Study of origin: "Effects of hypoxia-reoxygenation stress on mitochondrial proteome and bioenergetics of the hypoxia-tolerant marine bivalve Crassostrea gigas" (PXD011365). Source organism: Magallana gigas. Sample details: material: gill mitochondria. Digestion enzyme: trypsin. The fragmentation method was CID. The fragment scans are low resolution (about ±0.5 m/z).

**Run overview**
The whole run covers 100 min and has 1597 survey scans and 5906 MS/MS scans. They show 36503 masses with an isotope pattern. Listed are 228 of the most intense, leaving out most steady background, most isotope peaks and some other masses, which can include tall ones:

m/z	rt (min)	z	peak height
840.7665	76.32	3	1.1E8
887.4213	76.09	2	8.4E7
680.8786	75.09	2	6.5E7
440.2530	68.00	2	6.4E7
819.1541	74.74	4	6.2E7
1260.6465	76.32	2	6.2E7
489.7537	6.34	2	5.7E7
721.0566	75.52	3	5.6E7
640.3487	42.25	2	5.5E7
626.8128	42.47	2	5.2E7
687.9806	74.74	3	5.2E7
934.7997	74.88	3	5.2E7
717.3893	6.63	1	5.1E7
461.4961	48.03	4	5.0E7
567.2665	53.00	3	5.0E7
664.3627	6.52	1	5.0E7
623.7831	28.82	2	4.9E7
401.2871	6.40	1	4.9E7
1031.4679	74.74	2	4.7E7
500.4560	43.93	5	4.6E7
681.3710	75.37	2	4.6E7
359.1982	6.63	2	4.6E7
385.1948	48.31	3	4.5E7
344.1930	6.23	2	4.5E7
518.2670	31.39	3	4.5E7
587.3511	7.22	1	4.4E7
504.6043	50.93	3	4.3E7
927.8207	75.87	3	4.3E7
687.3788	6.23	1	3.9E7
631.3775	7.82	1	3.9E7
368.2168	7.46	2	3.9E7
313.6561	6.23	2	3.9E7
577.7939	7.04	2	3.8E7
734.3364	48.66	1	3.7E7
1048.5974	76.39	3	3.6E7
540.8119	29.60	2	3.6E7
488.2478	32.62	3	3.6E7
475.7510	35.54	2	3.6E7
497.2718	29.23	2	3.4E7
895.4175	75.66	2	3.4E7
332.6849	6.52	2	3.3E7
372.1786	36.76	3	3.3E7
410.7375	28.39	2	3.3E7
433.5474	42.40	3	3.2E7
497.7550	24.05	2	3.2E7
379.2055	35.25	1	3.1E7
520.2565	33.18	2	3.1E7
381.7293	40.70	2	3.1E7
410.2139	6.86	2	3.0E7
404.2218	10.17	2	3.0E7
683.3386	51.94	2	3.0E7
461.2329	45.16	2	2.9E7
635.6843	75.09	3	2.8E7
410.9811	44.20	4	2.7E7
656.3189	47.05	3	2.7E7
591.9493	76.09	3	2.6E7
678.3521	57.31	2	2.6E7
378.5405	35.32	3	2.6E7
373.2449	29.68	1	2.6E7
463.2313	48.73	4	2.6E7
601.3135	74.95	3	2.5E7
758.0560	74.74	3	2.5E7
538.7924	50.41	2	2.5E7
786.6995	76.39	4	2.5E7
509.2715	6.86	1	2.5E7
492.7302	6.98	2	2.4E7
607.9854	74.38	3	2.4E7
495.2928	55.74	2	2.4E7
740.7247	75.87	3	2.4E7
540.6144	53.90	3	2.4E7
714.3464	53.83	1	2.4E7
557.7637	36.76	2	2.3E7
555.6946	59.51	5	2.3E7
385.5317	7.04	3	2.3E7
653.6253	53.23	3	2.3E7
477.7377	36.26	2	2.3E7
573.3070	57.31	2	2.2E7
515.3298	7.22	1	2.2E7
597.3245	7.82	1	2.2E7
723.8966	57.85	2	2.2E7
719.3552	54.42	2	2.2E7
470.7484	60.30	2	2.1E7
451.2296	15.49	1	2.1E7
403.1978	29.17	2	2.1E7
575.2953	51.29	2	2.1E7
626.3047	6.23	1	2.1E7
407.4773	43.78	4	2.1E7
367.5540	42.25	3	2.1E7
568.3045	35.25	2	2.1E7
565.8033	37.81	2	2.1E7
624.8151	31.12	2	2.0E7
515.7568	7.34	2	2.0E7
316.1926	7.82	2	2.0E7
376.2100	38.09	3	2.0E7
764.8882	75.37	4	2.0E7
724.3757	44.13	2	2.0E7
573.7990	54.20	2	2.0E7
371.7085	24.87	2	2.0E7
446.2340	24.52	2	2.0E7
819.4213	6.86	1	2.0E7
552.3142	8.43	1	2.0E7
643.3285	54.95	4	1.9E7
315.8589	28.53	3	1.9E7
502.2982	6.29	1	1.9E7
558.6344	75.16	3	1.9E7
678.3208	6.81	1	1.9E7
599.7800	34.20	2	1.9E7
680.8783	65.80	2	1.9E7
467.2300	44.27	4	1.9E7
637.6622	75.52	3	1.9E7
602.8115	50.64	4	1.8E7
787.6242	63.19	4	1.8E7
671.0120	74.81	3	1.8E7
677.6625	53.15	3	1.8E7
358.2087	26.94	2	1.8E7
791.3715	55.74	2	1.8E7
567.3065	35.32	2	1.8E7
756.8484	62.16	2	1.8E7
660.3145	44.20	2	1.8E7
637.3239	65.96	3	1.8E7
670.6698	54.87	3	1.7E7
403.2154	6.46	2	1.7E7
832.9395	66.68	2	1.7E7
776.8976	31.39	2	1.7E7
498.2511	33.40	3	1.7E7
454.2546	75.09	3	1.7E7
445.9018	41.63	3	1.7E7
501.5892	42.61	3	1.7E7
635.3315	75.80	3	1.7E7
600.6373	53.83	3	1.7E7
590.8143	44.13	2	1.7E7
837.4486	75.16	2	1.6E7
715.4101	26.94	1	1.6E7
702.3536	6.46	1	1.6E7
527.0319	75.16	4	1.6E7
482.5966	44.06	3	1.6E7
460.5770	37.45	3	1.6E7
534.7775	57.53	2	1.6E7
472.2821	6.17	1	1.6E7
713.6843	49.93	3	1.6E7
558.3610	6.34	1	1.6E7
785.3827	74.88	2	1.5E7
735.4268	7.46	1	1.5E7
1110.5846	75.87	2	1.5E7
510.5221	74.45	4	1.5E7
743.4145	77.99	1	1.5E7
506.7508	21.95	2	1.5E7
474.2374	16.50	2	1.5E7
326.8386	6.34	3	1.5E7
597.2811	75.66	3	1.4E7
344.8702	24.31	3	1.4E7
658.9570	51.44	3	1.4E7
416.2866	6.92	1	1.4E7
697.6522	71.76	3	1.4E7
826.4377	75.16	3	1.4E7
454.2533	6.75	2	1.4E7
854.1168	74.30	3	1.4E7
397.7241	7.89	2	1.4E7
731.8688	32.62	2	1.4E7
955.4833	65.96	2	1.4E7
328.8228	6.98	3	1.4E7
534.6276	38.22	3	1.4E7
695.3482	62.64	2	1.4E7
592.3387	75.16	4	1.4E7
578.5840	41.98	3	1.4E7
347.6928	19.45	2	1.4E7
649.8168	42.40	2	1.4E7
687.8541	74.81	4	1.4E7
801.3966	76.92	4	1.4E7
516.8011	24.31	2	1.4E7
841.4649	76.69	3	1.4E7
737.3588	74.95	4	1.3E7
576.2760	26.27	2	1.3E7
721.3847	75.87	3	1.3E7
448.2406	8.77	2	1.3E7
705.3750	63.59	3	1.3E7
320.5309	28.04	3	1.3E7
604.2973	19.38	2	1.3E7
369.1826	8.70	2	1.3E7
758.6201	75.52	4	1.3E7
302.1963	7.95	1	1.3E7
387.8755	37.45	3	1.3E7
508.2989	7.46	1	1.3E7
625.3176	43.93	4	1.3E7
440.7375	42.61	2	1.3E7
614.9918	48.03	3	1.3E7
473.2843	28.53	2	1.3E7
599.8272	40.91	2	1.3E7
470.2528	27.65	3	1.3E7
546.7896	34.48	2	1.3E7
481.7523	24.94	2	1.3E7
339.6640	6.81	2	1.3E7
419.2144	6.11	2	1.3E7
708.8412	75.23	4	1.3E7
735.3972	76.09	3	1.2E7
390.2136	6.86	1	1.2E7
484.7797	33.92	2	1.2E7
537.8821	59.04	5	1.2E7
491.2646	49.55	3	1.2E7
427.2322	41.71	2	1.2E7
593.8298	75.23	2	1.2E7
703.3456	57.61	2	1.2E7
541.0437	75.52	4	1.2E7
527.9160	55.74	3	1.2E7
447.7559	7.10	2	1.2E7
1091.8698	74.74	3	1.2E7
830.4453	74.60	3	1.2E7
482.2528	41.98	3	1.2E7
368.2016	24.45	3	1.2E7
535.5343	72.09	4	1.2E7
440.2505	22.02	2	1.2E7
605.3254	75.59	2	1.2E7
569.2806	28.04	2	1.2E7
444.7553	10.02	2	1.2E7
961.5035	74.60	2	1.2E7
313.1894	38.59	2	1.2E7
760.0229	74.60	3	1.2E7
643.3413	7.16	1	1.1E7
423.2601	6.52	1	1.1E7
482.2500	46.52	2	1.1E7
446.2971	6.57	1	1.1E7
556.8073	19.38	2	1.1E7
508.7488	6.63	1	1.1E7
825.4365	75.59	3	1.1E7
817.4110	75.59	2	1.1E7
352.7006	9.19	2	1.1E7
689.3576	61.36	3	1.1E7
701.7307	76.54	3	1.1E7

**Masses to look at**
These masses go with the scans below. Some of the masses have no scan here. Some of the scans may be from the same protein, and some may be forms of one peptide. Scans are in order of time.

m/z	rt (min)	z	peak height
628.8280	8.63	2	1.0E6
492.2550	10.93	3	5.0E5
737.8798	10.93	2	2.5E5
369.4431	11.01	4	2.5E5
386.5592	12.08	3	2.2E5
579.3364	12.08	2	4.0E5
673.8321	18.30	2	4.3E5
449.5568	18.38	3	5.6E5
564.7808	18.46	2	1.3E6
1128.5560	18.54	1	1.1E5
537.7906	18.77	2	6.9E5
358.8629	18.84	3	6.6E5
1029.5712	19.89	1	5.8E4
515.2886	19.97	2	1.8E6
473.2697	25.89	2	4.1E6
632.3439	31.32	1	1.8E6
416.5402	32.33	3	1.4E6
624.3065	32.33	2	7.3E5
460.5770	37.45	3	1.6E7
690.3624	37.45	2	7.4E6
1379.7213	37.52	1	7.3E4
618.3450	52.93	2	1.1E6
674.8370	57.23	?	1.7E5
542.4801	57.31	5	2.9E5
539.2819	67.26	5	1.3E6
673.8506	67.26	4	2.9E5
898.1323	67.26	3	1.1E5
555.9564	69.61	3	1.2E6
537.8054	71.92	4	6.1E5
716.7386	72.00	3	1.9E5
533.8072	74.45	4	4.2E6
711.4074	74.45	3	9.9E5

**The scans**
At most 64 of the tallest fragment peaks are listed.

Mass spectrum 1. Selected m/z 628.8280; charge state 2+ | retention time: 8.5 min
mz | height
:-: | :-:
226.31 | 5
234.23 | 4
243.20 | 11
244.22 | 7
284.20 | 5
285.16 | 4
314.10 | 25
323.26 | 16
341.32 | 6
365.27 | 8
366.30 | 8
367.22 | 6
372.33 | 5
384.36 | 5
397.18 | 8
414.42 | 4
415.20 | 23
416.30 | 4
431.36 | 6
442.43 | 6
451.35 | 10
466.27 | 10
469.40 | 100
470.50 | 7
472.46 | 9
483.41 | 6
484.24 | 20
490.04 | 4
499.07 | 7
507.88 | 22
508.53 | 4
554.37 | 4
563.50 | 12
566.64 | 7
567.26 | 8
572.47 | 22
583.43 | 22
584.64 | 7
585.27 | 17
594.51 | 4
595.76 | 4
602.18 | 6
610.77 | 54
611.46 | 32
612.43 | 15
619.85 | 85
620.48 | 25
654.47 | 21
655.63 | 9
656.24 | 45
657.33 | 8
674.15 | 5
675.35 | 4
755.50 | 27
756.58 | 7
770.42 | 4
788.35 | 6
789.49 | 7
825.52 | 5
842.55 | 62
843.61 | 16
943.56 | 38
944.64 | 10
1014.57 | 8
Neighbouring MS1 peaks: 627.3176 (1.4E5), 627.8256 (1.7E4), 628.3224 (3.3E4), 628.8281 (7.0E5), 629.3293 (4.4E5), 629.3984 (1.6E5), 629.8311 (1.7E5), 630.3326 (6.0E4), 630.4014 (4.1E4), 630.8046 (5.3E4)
Annotation: {"372.33": "y(3)", "469.40": "y(4)", "583.43": "y(5)", "654.47": "y(6)", "755.50": "y(7)", "842.55": "y(8)", "943.56": "y(9)", "472.46": "y(9)++", "1014.57": "y(10)", "507.88": "y(10)++", "572.47": "y(11)++", "243.20": "b(2)", "314.10": "b(3)", "415.20": "b(4)", "788.35": "b(8)", "451.35": "y(4)-H2O", "825.52": "y(8)-NH3", "563.50": "y(11)-H2O++", "397.18": "b(4)-H2O", "484.24": "b(5)-H2O", "585.27": "b(6)-H2O", "770.42": "b(8)-H2O", "619.85": "p-H2O++", "416.30": "b(4) iso1", "470.50": "y(4) iso1", "655.63": "y(6) iso1", "756.58": "y(7) iso1", "843.61": "y(8) iso1", "944.64": "y(9) iso1"}
ID: [Acetyl]-AEATSTANPPKK
Conf.: 0.99
Protein: Large ribosomal subunit protein eL33 (A0A8W8IZU0, Magallana gigas)

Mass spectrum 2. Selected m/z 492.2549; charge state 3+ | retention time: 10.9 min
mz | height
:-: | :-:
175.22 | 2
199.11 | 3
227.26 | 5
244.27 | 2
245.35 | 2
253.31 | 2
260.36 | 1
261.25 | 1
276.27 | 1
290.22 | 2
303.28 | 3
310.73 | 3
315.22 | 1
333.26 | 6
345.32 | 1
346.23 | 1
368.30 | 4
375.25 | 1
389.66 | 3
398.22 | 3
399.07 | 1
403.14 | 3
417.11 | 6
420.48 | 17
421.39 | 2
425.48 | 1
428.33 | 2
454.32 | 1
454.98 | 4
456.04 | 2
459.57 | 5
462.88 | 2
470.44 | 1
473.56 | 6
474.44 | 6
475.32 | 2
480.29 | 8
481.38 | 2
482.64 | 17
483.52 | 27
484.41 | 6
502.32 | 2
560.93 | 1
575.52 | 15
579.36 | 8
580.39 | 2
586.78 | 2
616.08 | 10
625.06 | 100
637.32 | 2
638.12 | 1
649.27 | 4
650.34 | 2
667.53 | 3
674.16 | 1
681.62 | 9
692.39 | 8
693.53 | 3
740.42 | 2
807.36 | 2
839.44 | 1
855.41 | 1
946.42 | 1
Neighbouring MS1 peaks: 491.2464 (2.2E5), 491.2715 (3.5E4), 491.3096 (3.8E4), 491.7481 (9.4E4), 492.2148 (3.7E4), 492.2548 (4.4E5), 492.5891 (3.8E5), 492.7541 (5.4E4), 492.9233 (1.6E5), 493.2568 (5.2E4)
Annotation: {"303.28": "y(2)", "310.73": "y(5)++", "368.30": "y(6)++", "575.52": "y(10)++", "625.06": "y(11)++", "681.62": "y(12)++", "227.26": "b(2)", "586.78": "b(11)++", "616.08": "y(11)-H2O++", "480.29": "b(5)-NH3", "481.38": "b(5)-NH3 iso1"}
ID: ILVGNKDDDSDRK
Conf.: 0.99
Protein: Ras-related protein Rab-35 (A0A8W8KBX5, Magallana gigas)

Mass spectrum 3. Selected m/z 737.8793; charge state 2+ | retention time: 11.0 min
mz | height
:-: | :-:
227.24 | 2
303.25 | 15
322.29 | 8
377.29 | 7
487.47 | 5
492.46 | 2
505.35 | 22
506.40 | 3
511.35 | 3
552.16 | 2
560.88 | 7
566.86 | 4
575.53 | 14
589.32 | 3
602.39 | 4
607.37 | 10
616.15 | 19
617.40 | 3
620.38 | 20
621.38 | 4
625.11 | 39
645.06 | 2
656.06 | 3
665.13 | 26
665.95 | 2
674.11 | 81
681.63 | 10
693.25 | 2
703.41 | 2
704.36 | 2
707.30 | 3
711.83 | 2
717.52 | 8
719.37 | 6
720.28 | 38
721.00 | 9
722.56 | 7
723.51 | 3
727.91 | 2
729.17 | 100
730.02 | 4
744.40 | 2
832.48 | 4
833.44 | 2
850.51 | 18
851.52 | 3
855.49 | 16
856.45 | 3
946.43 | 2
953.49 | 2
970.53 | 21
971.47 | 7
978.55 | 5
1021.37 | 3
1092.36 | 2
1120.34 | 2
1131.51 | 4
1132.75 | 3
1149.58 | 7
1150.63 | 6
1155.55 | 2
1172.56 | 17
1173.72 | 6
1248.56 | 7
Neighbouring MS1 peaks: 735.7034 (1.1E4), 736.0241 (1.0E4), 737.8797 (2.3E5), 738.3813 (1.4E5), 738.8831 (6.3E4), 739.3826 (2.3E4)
The same neutral mass as scan 2, at another charge and at about the same time. Shared peaks include scan 2's b(2), y(2), y(10)++, y(11)++ and y(12)++.
Annotation: {"303.25": "y(2)", "505.35": "y(4)", "620.38": "y(5)", "850.51": "y(7)", "978.55": "y(8)", "1149.58": "y(10)", "575.53": "y(10)++", "1248.56": "y(11)", "625.11": "y(11)++", "681.63": "y(12)++", "227.24": "b(2)", "855.49": "b(8)", "970.53": "b(9)", "1172.56": "b(11)", "665.13": "b(12)++", "602.39": "y(5)-H2O", "832.48": "y(7)-H2O", "1131.51": "y(10)-H2O", "607.37": "b(6)-H2O", "722.56": "b(7)-H2O", "953.49": "b(9)-NH3", "1155.55": "b(11)-NH3", "729.17": "p-H2O++", "506.40": "y(4) iso1", "621.38": "y(5) iso1", "851.52": "y(7) iso1", "856.45": "b(8) iso1", "971.47": "b(9) iso1", "1150.63": "y(10) iso1", "1173.72": "b(11) iso1"}
ID: ILVGNKDDDSDRK
Conf.: 0.99
Protein: Ras-related protein Rab-35 (A0A8W8KBX5, Magallana gigas)

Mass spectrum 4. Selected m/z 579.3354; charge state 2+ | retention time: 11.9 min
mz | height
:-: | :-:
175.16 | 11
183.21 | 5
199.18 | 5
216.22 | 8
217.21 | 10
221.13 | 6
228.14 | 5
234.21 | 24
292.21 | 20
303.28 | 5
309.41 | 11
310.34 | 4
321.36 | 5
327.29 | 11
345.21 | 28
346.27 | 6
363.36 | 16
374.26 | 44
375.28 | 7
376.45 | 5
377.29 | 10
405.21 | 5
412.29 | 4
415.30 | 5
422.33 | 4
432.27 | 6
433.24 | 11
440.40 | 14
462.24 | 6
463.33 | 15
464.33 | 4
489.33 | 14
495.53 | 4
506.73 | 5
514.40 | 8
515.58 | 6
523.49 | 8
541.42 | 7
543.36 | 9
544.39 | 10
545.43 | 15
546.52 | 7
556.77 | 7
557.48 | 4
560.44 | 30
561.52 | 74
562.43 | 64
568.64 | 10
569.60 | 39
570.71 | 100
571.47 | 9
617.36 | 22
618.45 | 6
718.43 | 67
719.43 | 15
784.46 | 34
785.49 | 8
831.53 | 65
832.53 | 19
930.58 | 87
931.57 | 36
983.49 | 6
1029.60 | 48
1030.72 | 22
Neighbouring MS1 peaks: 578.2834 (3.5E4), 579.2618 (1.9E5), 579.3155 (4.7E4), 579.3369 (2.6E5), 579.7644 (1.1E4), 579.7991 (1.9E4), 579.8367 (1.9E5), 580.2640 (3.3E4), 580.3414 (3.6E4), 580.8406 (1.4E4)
Annotation: {"175.16": "y(1)", "303.28": "y(2)", "374.26": "y(3)", "489.33": "y(4)", "617.36": "y(5)", "718.43": "y(6)", "831.53": "y(7)", "930.58": "y(8)", "1029.60": "y(9)", "228.14": "b(2)", "327.29": "b(3)", "440.40": "b(4)", "541.42": "b(5)", "784.46": "b(7)", "983.49": "b(9)", "422.33": "b(4)-H2O", "523.49": "b(5)-H2O", "309.41": "y(5)++ or b(3)-H2O", "570.71": "p-H2O++", "375.28": "y(3) iso1", "618.45": "y(5) iso1", "719.43": "y(6) iso1", "785.49": "b(7) iso1", "832.53": "y(7) iso1", "931.57": "y(8) iso1", "1030.72": "y(9) iso1"}
ID: KVVLTQDAQR
Conf.: 0.99
Protein: Ras-related protein Rab-35 (A0A8W8KBX5, Magallana gigas)

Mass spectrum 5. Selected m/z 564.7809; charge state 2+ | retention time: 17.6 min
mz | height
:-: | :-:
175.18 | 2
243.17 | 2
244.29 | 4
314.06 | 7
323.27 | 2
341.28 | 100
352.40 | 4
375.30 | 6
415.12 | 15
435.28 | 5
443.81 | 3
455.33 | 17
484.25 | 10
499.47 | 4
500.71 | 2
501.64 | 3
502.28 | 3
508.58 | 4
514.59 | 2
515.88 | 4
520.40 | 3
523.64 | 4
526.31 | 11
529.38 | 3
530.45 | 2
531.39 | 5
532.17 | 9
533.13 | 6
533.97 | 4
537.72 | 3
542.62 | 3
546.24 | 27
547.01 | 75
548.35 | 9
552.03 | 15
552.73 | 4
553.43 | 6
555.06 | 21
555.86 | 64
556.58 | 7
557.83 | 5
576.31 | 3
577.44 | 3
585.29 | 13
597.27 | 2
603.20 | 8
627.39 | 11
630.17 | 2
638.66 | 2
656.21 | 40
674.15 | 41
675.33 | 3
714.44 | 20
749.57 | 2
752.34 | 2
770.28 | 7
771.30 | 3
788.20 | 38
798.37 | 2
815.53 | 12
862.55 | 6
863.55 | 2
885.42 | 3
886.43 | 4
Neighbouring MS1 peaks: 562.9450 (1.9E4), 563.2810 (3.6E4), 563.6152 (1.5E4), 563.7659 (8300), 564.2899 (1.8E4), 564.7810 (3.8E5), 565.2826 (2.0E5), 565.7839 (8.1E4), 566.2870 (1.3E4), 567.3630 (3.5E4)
Compared with scan 1, the neutral mass is about 128.09 Da lighter. Recurring here: that scan's b(2), b(3), b(4) and b(8). Shifted by that mass: scan 1's y(3) to 244.29 (y(2) here), y(4) to 341.28 (y(3) here), y(5) to 455.33 (y(4) here), y(6) to 526.31 (y(5) here), y(7) to 627.39 (y(6) here).
Annotation: {"244.29": "y(2)", "341.28": "y(3)", "455.33": "y(4)", "526.31": "y(5)", "627.39": "y(6)", "714.44": "y(7)", "815.53": "y(8)", "886.43": "y(9)", "243.17": "b(2)", "314.06": "b(3)", "415.12": "b(4)", "502.28": "b(5)", "603.20": "b(6)", "674.15": "b(7)", "788.20": "b(8)", "885.42": "b(9)", "323.27": "y(3)-H2O", "798.37": "y(8)-NH3", "484.25": "b(5)-H2O", "585.29": "b(6)-H2O", "656.21": "b(7)-H2O", "770.28": "b(8)-H2O", "555.86": "p-H2O++", "675.33": "b(7) iso1"}
ID: [Acetyl]-AEATSTANPPK
Conf.: 0.99
Protein: Large ribosomal subunit protein eL33 (A0A8W8IZU0, Magallana gigas)

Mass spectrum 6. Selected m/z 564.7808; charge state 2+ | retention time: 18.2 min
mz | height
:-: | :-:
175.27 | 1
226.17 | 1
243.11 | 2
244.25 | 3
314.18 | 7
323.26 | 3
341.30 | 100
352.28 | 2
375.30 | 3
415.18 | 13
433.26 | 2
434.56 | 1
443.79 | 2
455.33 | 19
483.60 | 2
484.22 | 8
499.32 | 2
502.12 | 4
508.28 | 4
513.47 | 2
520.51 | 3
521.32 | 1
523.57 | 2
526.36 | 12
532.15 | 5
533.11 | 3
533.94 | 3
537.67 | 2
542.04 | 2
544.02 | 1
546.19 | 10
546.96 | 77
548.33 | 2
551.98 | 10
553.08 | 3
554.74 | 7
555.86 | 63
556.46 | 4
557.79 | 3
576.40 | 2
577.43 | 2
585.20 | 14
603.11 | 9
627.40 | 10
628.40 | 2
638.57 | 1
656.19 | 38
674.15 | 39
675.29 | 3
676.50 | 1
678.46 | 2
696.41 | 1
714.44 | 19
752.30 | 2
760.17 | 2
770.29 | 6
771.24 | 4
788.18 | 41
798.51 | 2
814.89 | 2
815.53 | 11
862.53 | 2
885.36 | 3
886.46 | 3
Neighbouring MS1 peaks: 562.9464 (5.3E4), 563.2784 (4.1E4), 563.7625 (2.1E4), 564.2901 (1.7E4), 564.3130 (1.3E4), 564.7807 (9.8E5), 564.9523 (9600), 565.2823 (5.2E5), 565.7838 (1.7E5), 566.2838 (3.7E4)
The same precursor as scan 5. The peaks in common include that scan's y(2), y(3), y(4), y(5), y(6), y(7), y(8) and y(9).
Annotation: {"244.25": "y(2)", "341.30": "y(3)", "455.33": "y(4)", "526.36": "y(5)", "627.40": "y(6)", "714.44": "y(7)", "815.53": "y(8)", "886.46": "y(9)", "243.11": "b(2)", "314.18": "b(3)", "415.18": "b(4)", "502.12": "b(5)", "674.15": "b(7)", "885.36": "b(9)", "323.26": "y(3)-H2O", "484.22": "b(5)-H2O", "585.20": "b(6)-H2O", "770.29": "b(8)-H2O", "555.86": "p-H2O++", "628.40": "y(6) iso1", "675.29": "b(7) iso1", "771.24": "b(8)-H2O iso1"}
ID: [Acetyl]-AEATSTANPPK
Conf.: 0.99
Protein: Large ribosomal subunit protein eL33 (A0A8W8IZU0, Magallana gigas)

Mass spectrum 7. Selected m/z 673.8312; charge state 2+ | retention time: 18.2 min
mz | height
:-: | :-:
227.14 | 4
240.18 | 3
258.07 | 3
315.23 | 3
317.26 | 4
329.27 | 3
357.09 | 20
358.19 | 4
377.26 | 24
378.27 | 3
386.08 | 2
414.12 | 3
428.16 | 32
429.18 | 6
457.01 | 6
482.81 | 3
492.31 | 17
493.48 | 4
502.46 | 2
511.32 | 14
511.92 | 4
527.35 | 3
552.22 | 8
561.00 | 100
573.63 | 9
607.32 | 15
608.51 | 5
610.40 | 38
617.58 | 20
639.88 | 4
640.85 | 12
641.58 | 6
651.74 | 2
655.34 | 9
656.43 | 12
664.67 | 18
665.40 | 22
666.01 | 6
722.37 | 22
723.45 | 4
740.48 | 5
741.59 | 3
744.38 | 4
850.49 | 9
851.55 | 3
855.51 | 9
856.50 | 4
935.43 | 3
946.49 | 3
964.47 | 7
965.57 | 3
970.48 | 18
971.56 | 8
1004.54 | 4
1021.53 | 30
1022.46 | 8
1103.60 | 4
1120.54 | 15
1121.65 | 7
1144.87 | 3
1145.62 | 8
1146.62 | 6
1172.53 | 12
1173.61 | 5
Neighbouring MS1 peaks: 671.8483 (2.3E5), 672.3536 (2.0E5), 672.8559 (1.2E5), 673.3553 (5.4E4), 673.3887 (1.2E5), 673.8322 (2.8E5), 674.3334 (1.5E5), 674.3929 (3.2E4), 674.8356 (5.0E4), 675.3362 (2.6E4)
Relative to scan 2, this peptide measures about 128.10 Da lighter. Shared peaks include that scan's b(2). Shifted by that mass, divided by the ion's charge: scan 2's y(10)++ to 511.32 (y(9)++ here), y(11)++ to 561.00 (y(10)++ here), y(12)++ to 617.58 (y(11)++ here).
Annotation: {"377.26": "y(3)", "492.31": "y(4)", "607.32": "y(5)", "722.37": "y(6)", "850.49": "y(7)", "964.47": "y(8)", "482.81": "y(8)++", "1021.53": "y(9)", "511.32": "y(9)++", "1120.54": "y(10)", "561.00": "y(10)++", "617.58": "y(11)++", "227.14": "b(2)", "740.48": "b(7)", "855.51": "b(8)", "428.16": "b(8)++", "970.48": "b(9)", "1172.53": "b(11)", "946.49": "y(8)-H2O", "1004.54": "y(9)-NH3", "1103.60": "y(10)-NH3", "664.67": "p-H2O++", "378.27": "y(3) iso1", "493.48": "y(4) iso1", "741.59": "b(7) iso1", "851.55": "y(7) iso1", "856.50": "b(8) iso1", "965.57": "y(8) iso1", "971.56": "b(9) iso1", "1022.46": "y(9) iso1", "1121.65": "y(10) iso1", "1173.61": "b(11) iso1"}
ID: ILVGNKDDDSDR
Conf.: 0.99
Protein: Ras-related protein Rab-35 (A0A8W8KBX5, Magallana gigas)

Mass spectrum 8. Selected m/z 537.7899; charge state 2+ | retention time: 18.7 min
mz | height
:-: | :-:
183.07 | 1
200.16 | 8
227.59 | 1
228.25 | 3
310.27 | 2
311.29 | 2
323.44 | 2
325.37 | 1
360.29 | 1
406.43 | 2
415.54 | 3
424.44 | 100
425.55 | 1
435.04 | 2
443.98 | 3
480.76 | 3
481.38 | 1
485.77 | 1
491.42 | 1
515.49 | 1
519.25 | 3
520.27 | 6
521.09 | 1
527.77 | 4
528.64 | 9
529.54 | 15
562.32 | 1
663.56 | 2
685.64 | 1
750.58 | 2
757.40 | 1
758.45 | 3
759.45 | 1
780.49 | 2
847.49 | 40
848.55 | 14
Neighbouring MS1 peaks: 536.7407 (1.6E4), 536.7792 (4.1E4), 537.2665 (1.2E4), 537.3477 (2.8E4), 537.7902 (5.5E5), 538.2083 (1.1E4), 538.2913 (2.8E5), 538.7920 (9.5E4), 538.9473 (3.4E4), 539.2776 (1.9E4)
Annotation: {"847.49": "y(8)", "424.44": "y(8)++", "480.76": "y(9)++", "228.25": "b(2)", "323.44": "y(6)-H2O++", "415.54": "y(8)-H2O++", "200.16": "a(2)", "528.64": "p-H2O++", "848.55": "y(8) iso1"}
ID: NLPSTAMGKR
Conf.: 0.95
Protein: Large ribosomal subunit protein eL33 (A0A8W8IZU0, Magallana gigas)

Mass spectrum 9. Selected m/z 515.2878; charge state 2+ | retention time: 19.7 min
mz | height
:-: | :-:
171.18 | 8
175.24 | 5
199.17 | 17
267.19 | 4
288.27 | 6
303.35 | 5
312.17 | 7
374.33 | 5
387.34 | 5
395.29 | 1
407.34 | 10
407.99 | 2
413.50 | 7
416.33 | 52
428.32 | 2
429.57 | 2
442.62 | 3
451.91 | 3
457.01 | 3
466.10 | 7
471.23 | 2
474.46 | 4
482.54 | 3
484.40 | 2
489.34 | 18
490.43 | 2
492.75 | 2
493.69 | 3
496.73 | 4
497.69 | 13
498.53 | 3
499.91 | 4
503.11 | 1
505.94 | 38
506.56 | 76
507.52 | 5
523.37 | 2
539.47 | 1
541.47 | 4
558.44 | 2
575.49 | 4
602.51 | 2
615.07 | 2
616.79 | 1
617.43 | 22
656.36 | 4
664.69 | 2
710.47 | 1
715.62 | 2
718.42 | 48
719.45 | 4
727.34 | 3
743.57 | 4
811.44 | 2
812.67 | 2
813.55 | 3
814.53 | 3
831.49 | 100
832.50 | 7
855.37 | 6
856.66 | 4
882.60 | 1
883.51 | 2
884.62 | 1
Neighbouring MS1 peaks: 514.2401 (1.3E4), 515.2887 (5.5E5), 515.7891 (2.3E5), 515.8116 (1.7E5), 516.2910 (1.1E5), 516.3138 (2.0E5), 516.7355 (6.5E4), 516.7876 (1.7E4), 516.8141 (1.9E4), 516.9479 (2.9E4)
Compared with scan 4, the neutral mass is about 128.10 Da lighter. Recurring here: scan 4's y(1), y(2), y(3), y(4), y(5), y(6) and y(7). Moved by the same mass: that scan's b(3) to 199.17 (b(2) here), b(5) to 413.50 (b(4) here), b(7) to 656.36 (b(6) here).
Annotation: {"175.24": "y(1)", "303.35": "y(2)", "374.33": "y(3)", "489.34": "y(4)", "617.43": "y(5)", "718.42": "y(6)", "831.49": "y(7)", "416.33": "y(7)++", "199.17": "b(2)", "413.50": "b(4)", "541.47": "b(5)", "656.36": "b(6)", "813.55": "y(7)-H2O", "814.53": "y(7)-NH3", "407.34": "y(7)-H2O++", "171.18": "a(2)", "506.56": "p-H2O++", "490.43": "y(4) iso1", "719.45": "y(6) iso1", "832.50": "y(7) iso1"}
ID: VVLTQDAQR
Conf.: 0.99
Protein: Ras-related protein Rab-35 (A0A8W8KBX5, Magallana gigas)

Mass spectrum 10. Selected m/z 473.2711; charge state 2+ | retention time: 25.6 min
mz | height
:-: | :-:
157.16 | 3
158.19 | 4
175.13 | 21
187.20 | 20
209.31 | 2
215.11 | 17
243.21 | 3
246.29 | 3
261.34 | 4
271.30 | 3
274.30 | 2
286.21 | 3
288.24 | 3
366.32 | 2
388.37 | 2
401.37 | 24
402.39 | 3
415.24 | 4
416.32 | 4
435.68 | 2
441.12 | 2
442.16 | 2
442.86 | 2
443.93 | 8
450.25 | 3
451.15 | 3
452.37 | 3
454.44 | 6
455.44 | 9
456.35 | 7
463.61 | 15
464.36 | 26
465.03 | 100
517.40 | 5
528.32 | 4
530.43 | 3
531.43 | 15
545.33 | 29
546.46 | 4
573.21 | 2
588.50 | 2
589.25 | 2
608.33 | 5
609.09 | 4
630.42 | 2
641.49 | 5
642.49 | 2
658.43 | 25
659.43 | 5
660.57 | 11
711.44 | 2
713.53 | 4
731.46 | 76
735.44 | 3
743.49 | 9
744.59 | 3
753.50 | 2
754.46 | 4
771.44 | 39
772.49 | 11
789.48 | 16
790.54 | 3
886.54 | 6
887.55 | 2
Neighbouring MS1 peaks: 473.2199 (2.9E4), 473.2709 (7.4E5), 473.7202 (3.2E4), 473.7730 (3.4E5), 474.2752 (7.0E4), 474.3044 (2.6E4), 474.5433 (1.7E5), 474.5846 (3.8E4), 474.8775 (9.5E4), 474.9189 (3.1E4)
Annotation: none
ID: no confident match

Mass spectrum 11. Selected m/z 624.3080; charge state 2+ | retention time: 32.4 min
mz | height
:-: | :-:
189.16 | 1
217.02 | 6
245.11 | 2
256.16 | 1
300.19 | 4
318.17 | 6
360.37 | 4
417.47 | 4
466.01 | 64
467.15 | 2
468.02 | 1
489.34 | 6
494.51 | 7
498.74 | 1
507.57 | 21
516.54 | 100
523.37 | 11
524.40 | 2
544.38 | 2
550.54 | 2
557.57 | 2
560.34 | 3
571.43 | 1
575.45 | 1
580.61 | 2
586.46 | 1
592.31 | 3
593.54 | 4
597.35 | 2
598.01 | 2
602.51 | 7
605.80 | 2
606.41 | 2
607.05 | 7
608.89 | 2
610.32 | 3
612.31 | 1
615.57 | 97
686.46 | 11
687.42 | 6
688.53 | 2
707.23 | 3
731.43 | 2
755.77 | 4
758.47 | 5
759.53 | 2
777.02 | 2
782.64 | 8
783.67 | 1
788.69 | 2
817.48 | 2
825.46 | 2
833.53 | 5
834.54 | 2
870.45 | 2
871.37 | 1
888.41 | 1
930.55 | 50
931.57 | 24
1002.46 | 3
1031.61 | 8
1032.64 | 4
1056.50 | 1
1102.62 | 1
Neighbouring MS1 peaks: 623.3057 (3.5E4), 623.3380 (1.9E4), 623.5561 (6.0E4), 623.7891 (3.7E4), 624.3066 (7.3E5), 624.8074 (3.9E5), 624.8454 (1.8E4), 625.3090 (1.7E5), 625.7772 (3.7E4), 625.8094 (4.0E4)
Annotation: {"360.37": "y(3)", "523.37": "y(4)", "686.46": "y(5)", "833.53": "y(6)", "417.47": "y(6)++", "930.55": "y(7)", "466.01": "y(7)++", "1031.61": "y(8)", "516.54": "y(8)++", "217.02": "b(2)", "318.17": "b(3)", "507.57": "y(8)-H2O++", "300.19": "b(3)-H2O", "615.57": "p-H2O++", "524.40": "y(4) iso1", "687.42": "y(5) iso1", "834.54": "y(6) iso1", "931.57": "y(7) iso1", "1032.64": "y(8) iso1"}
ID: SETPFYYGKR
Conf.: 0.99
Protein: Large ribosomal subunit protein eL33 (A0A8W8IZU0, Magallana gigas)

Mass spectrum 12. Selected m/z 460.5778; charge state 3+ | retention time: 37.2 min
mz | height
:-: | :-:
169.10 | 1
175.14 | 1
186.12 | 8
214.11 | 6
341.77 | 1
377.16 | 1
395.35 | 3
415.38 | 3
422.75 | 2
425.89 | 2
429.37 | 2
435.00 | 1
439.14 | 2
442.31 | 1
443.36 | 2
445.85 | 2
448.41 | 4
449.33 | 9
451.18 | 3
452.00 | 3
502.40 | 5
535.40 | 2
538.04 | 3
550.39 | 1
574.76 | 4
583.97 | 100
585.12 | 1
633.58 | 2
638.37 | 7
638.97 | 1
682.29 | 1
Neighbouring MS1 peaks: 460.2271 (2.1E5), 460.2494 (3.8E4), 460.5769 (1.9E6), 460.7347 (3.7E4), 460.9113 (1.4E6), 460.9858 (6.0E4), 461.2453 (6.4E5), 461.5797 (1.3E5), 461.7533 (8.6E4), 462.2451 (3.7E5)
Annotation: {"395.35": "y(6)++", "452.00": "y(7)++", "502.40": "y(8)++", "583.97": "y(9)++", "422.75": "y(10)+++", "214.11": "b(2)", "574.76": "y(9)-H2O++", "186.12": "a(2)"}
ID: NVYTIEEVEKR
Conf.: 0.99
Protein: Acyl carrier protein (A0A8W8J9R2, Magallana gigas)

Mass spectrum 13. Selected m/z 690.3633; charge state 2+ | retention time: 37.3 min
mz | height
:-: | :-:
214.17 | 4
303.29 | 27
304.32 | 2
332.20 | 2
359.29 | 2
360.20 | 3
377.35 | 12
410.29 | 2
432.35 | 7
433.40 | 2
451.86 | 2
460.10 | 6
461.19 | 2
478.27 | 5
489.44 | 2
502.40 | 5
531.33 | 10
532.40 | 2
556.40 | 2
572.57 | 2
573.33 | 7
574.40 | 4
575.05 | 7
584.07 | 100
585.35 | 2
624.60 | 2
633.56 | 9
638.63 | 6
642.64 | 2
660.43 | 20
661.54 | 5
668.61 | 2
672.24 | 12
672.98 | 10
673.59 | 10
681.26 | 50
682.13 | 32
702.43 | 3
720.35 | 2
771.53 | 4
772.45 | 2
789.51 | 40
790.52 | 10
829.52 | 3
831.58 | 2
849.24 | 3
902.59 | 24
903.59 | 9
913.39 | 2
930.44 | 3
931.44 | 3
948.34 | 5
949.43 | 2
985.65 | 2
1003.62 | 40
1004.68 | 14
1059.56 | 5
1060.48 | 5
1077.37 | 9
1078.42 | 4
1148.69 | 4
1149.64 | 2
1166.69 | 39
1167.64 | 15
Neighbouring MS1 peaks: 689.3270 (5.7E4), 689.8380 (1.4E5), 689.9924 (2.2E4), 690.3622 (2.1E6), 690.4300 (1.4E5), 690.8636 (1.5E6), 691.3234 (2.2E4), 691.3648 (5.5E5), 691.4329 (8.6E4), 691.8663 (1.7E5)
The same neutral mass as scan 12, at another charge and at about the same time. Shared peaks include scan 12's b(2), y(7)++, y(8)++ and y(9)++.
Annotation: {"303.29": "y(2)", "432.35": "y(3)", "531.33": "y(4)", "660.43": "y(5)", "789.51": "y(6)", "902.59": "y(7)", "451.86": "y(7)++", "1003.62": "y(8)", "502.40": "y(8)++", "1166.69": "y(9)", "584.07": "y(9)++", "633.56": "y(10)++", "214.17": "b(2)", "377.35": "b(3)", "478.27": "b(4)", "720.35": "b(6)", "771.53": "y(6)-H2O", "985.65": "y(8)-H2O", "1148.69": "y(9)-H2O", "359.29": "b(3)-H2O", "360.20": "b(3)-NH3", "573.33": "b(5)-H2O", "702.43": "b(6)-H2O", "831.58": "b(7)-H2O", "930.44": "b(8)-H2O", "931.44": "b(8)-NH3", "1059.56": "b(9)-H2O", "1060.48": "b(9)-NH3", "681.26": "p-H2O++", "433.40": "y(3) iso1", "532.40": "y(4) iso1", "661.54": "y(5) iso1", "790.52": "y(6) iso1", "903.59": "y(7) iso1", "1004.68": "y(8) iso1", "1167.64": "y(9) iso1"}
ID: NVYTIEEVEKR
Conf.: 0.99
Protein: Acyl carrier protein (A0A8W8J9R2, Magallana gigas)

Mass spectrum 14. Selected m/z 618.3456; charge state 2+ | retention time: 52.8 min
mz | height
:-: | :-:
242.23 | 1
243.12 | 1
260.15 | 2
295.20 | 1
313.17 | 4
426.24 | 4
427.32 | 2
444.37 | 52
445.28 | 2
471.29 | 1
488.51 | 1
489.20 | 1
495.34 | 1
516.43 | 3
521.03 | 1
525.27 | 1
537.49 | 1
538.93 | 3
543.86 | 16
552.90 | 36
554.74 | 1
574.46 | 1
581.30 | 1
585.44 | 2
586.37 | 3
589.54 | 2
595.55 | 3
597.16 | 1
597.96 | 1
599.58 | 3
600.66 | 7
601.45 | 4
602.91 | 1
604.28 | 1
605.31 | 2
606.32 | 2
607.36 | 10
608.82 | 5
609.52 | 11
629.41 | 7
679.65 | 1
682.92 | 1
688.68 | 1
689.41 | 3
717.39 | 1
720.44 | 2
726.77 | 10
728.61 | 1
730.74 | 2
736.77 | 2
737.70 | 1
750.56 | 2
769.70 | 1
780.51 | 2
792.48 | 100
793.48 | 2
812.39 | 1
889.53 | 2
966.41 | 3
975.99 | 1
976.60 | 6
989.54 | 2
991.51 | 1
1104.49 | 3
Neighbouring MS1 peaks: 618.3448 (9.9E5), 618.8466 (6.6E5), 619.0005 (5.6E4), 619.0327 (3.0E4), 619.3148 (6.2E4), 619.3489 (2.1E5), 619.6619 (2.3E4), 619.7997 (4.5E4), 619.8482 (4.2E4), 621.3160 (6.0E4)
Annotation: {"260.15": "y(2)", "444.37": "y(4)", "607.36": "y(5)", "720.44": "y(6)", "966.41": "y(8)", "516.43": "b(4)", "629.41": "b(5)", "792.48": "b(6)", "976.60": "b(8)", "426.24": "y(4)-H2O", "543.86": "b(9)-H2O++", "552.90": "b(9)++ or y(9)-H2O++", "609.52": "p-H2O++", "445.28": "y(4) iso1", "793.48": "b(6) iso1"}
ID: IRVM[Oxidation]LYPSQI
Conf.: 0.99
Protein: Large ribosomal subunit protein eL33 (A0A8W8IZU0, Magallana gigas)

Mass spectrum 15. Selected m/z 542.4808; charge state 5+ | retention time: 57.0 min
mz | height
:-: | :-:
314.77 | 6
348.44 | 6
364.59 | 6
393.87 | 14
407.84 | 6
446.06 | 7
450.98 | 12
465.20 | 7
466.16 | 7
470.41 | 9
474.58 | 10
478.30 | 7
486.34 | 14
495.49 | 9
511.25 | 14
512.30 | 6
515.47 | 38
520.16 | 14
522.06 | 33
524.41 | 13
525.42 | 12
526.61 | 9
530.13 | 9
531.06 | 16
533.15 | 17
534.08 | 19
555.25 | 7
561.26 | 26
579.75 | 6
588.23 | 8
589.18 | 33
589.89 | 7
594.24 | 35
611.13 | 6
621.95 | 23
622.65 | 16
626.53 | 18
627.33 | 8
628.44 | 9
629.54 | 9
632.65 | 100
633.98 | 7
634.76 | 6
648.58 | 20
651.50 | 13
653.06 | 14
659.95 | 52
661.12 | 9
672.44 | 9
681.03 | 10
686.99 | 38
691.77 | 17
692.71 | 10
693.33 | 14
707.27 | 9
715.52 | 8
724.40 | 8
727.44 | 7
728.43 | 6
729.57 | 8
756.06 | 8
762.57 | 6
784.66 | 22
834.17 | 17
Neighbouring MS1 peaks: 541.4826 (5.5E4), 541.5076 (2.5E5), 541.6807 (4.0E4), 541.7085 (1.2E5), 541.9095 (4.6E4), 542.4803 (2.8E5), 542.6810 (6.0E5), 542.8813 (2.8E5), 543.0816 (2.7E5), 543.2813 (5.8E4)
Annotation: {"672.44": "y(6)", "522.06": "y(10)++", "648.58": "y(13)++", "594.24": "y(17)+++", "632.65": "y(18)+++", "686.99": "y(19)+++", "651.50": "b(6)", "407.84": "b(7)++", "707.27": "b(12)++", "756.06": "b(13)++", "784.66": "b(14)++", "834.17": "b(15)++"}
ID: VTHLSLYDVM[Oxidation]HTPGVAADLSHISTK
Conf.: 0.99
Protein: Malate dehydrogenase, mitochondrial (A0A8W8K8K1, Magallana gigas)

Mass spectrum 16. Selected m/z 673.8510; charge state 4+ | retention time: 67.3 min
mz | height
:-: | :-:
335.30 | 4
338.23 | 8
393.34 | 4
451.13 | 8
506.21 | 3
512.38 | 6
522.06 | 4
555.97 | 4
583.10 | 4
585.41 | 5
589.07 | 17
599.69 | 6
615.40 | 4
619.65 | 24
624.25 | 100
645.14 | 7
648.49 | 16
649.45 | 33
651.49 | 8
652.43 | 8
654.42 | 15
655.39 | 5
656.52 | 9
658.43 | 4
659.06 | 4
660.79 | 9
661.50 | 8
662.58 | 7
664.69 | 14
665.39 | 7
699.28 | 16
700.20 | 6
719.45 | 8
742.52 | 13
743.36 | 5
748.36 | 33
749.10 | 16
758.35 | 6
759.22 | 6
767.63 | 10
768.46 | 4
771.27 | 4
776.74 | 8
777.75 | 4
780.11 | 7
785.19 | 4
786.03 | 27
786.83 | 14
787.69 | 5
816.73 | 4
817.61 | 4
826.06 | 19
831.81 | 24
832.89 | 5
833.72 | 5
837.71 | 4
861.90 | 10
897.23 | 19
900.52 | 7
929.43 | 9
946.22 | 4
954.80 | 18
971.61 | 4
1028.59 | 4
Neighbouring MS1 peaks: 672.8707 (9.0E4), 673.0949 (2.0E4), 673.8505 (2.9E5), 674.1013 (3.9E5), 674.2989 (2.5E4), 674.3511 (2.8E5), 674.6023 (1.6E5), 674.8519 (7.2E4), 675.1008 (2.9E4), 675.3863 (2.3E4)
Compared with scan 15, the neutral mass is about 15.99 Da lighter. Recurring here: that scan's b(6) and y(13)++. Moved by the same mass, divided by the ion's charge: scan 15's b(15)++ to 826.06.
Annotation: {"335.30": "y(3)", "585.41": "y(5)", "900.52": "y(8)", "971.61": "y(9)", "648.49": "y(13)++", "786.03": "y(22)+++", "831.81": "y(23)+++", "338.23": "b(3)", "651.49": "b(6)", "929.43": "b(8)", "1028.59": "b(9)", "826.06": "b(15)++", "861.90": "b(16)++", "897.23": "b(17)++", "954.80": "b(18)++", "749.10": "b(21)+++", "654.42": "y(6)-H2O", "699.28": "b(12)++ or y(14)++", "748.36": "b(13)++ or y(21)+++", "767.63": "y(15)++ or b(14)-H2O++"}
ID: VTHLSLYDVMHTPGVAADLSHISTK
Conf.: 0.99
Protein: Malate dehydrogenase, mitochondrial (A0A8W8K8K1, Magallana gigas)

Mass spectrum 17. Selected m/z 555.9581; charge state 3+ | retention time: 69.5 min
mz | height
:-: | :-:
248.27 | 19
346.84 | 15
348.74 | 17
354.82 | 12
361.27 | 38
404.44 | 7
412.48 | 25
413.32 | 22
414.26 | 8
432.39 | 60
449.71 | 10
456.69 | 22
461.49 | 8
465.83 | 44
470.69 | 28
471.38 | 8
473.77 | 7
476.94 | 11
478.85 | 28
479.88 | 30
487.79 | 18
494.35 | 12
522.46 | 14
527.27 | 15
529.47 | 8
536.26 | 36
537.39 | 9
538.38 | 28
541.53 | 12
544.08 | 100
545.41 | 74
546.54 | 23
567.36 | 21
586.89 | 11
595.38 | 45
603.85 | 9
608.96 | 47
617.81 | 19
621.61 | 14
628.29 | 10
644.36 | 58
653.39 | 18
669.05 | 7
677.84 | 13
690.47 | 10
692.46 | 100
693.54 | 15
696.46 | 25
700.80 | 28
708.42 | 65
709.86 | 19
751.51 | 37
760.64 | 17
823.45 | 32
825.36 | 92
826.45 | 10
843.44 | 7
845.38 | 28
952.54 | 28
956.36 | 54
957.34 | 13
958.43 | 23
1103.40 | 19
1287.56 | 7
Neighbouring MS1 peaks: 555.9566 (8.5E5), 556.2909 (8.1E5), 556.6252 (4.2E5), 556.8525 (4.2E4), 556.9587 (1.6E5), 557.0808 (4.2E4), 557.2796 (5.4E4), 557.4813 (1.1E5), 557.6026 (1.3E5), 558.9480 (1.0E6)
Annotation: {"248.27": "y(2)", "361.27": "y(3)", "432.39": "y(4)", "545.41": "y(5)", "692.46": "y(6)", "346.84": "y(6)++", "823.45": "y(7)", "412.48": "y(7)++", "952.54": "y(8)", "476.94": "y(8)++", "541.53": "y(9)++", "843.44": "b(7)", "487.79": "b(8)++", "617.81": "b(10)++", "653.39": "b(11)++", "709.86": "b(12)++", "760.64": "b(13)++", "567.36": "b(5)-H2O", "825.36": "b(7)-H2O", "478.85": "b(8)-H2O++", "608.96": "b(10)-H2O++", "1287.56": "b(11)-H2O", "644.36": "b(11)-H2O++", "751.51": "b(13)-H2O++", "546.54": "y(5) iso1", "693.54": "y(6) iso1", "826.45": "b(7)-H2O iso1"}
ID: ENKNVEEMFLAITK
Conf.: 0.99
Protein: Ras-related protein Rab-35 (A0A8W8KBX5, Magallana gigas)

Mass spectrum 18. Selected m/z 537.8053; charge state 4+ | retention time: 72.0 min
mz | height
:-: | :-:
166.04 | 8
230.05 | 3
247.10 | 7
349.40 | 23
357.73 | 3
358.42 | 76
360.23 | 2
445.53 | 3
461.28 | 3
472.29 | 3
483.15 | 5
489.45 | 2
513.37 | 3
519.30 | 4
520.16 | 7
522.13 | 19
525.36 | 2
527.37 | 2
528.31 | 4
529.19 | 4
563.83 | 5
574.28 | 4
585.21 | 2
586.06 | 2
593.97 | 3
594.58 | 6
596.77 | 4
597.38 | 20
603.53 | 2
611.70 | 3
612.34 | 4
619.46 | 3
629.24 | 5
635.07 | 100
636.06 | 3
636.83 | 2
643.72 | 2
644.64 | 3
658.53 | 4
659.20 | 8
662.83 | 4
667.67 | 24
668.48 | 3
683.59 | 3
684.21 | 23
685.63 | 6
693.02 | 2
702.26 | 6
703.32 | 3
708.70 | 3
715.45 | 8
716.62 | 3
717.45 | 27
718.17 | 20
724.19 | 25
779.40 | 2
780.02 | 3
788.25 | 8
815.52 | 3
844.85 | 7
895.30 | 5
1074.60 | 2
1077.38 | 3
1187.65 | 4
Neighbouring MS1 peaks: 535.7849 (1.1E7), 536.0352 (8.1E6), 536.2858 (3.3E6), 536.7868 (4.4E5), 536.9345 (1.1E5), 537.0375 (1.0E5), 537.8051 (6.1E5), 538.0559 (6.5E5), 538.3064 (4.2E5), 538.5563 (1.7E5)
Annotation: {"489.45": "y(4)", "715.45": "y(6)", "593.97": "y(10)++", "667.67": "y(11)++", "724.19": "y(12)++", "597.38": "y(15)+++", "635.07": "y(16)+++", "247.10": "b(2)", "360.23": "b(3)", "461.28": "b(4)", "574.28": "b(5)", "702.26": "b(6)", "815.52": "b(7)", "603.53": "b(10)++", "717.45": "b(12)++", "349.40": "y(6)-H2O++", "1187.65": "b(10)-H2O", "684.21": "b(6)-H2O or y(17)+++", "703.32": "b(6) iso1", "716.62": "y(6) iso1"}
ID: VM[Oxidation]ITLQLFDKIDPEKLTK
Conf.: 0.99
Protein: Acyl carrier protein (A0A8W8J9R2, Magallana gigas)

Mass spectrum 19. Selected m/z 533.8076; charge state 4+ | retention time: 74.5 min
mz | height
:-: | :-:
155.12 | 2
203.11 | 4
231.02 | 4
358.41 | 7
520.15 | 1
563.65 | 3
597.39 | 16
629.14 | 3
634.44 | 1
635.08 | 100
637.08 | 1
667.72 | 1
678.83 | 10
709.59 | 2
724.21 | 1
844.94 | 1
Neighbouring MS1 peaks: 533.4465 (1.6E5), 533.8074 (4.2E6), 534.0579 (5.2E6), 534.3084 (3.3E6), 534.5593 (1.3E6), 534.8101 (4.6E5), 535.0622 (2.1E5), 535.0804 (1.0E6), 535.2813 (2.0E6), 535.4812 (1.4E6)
Compared with scan 18, the neutral mass is about 15.99 Da lighter. The peaks in common include scan 18's y(15)+++ and y(16)+++. Shifted by that mass: that scan's b(2) to 231.02.
Annotation: {"358.41": "y(6)++", "563.65": "y(14)+++", "597.39": "y(15)+++", "635.08": "y(16)+++", "678.83": "y(17)+++", "231.02": "b(2)", "203.11": "a(2)"}
ID: VMITLQLFDKIDPEKLTK
Conf.: 0.90
Protein: Acyl carrier protein (A0A8W8J9R2, Magallana gigas)

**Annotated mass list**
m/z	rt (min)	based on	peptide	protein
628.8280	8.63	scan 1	[Acetyl]-AEATSTANPPKK	Large ribosomal subunit protein eL33 (A0A8W8IZU0)
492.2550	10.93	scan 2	ILVGNKDDDSDRK	Ras-related protein Rab-35 (A0A8W8KBX5)
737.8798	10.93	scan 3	ILVGNKDDDSDRK	Ras-related protein Rab-35 (A0A8W8KBX5)
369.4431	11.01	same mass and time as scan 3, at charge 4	ILVGNKDDDSDRK	Ras-related protein Rab-35 (A0A8W8KBX5)
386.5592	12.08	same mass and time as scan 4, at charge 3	KVVLTQDAQR	Ras-related protein Rab-35 (A0A8W8KBX5)
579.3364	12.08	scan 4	KVVLTQDAQR	Ras-related protein Rab-35 (A0A8W8KBX5)
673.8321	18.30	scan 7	ILVGNKDDDSDR	Ras-related protein Rab-35 (A0A8W8KBX5)
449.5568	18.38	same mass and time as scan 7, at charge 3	ILVGNKDDDSDR	Ras-related protein Rab-35 (A0A8W8KBX5)
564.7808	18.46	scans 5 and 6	[Acetyl]-AEATSTANPPK	Large ribosomal subunit protein eL33 (A0A8W8IZU0)
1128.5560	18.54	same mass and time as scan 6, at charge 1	[Acetyl]-AEATSTANPPK	Large ribosomal subunit protein eL33 (A0A8W8IZU0)
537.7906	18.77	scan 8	NLPSTAMGKR	Large ribosomal subunit protein eL33 (A0A8W8IZU0)
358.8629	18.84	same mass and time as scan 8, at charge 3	NLPSTAMGKR	Large ribosomal subunit protein eL33 (A0A8W8IZU0)
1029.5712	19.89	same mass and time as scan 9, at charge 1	VVLTQDAQR	Ras-related protein Rab-35 (A0A8W8KBX5)
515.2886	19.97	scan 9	VVLTQDAQR	Ras-related protein Rab-35 (A0A8W8KBX5)
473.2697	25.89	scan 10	unlabelled	-
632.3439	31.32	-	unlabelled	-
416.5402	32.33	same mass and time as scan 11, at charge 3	SETPFYYGKR	Large ribosomal subunit protein eL33 (A0A8W8IZU0)
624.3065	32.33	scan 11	SETPFYYGKR	Large ribosomal subunit protein eL33 (A0A8W8IZU0)
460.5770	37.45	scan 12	NVYTIEEVEKR	Acyl carrier protein (A0A8W8J9R2)
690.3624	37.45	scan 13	NVYTIEEVEKR	Acyl carrier protein (A0A8W8J9R2)
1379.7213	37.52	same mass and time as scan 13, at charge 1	NVYTIEEVEKR	Acyl carrier protein (A0A8W8J9R2)
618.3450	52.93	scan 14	IRVM[Oxidation]LYPSQI	Large ribosomal subunit protein eL33 (A0A8W8IZU0)
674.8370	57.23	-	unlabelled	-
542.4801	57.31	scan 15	VTHLSLYDVM[Oxidation]HTPGVAADLSHISTK	Malate dehydrogenase, mitochondrial (A0A8W8K8K1)
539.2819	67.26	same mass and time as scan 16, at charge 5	VTHLSLYDVMHTPGVAADLSHISTK	Malate dehydrogenase, mitochondrial (A0A8W8K8K1)
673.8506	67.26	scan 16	VTHLSLYDVMHTPGVAADLSHISTK	Malate dehydrogenase, mitochondrial (A0A8W8K8K1)
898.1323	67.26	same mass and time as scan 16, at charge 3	VTHLSLYDVMHTPGVAADLSHISTK	Malate dehydrogenase, mitochondrial (A0A8W8K8K1)
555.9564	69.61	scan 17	ENKNVEEMFLAITK	Ras-related protein Rab-35 (A0A8W8KBX5)
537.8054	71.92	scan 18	VM[Oxidation]ITLQLFDKIDPEKLTK	Acyl carrier protein (A0A8W8J9R2)
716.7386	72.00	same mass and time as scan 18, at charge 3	VM[Oxidation]ITLQLFDKIDPEKLTK	Acyl carrier protein (A0A8W8J9R2)
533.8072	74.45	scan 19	VMITLQLFDKIDPEKLTK	Acyl carrier protein (A0A8W8J9R2)
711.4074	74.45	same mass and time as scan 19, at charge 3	VMITLQLFDKIDPEKLTK	Acyl carrier protein (A0A8W8J9R2)

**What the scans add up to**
- Scans 1, 5, 6, 8, 11 and 14: 5 peptides of Large ribosomal subunit protein eL33 (A0A8W8IZU0, Magallana gigas). These scans cover residues 19-30, 66-75 and 121-140 of its 140 residues.
- Scans 2, 3, 4, 7, 9 and 17: 5 peptides of Ras-related protein Rab-35 (A0A8W8KBX5, Magallana gigas). These scans cover residues 116-137 and 153-166 of its 206 residues.
- Scans 12, 13, 18 and 19: 2 peptides of Acyl carrier protein (A0A8W8J9R2, Magallana gigas). These scans cover residues 120-148 of its 204 residues.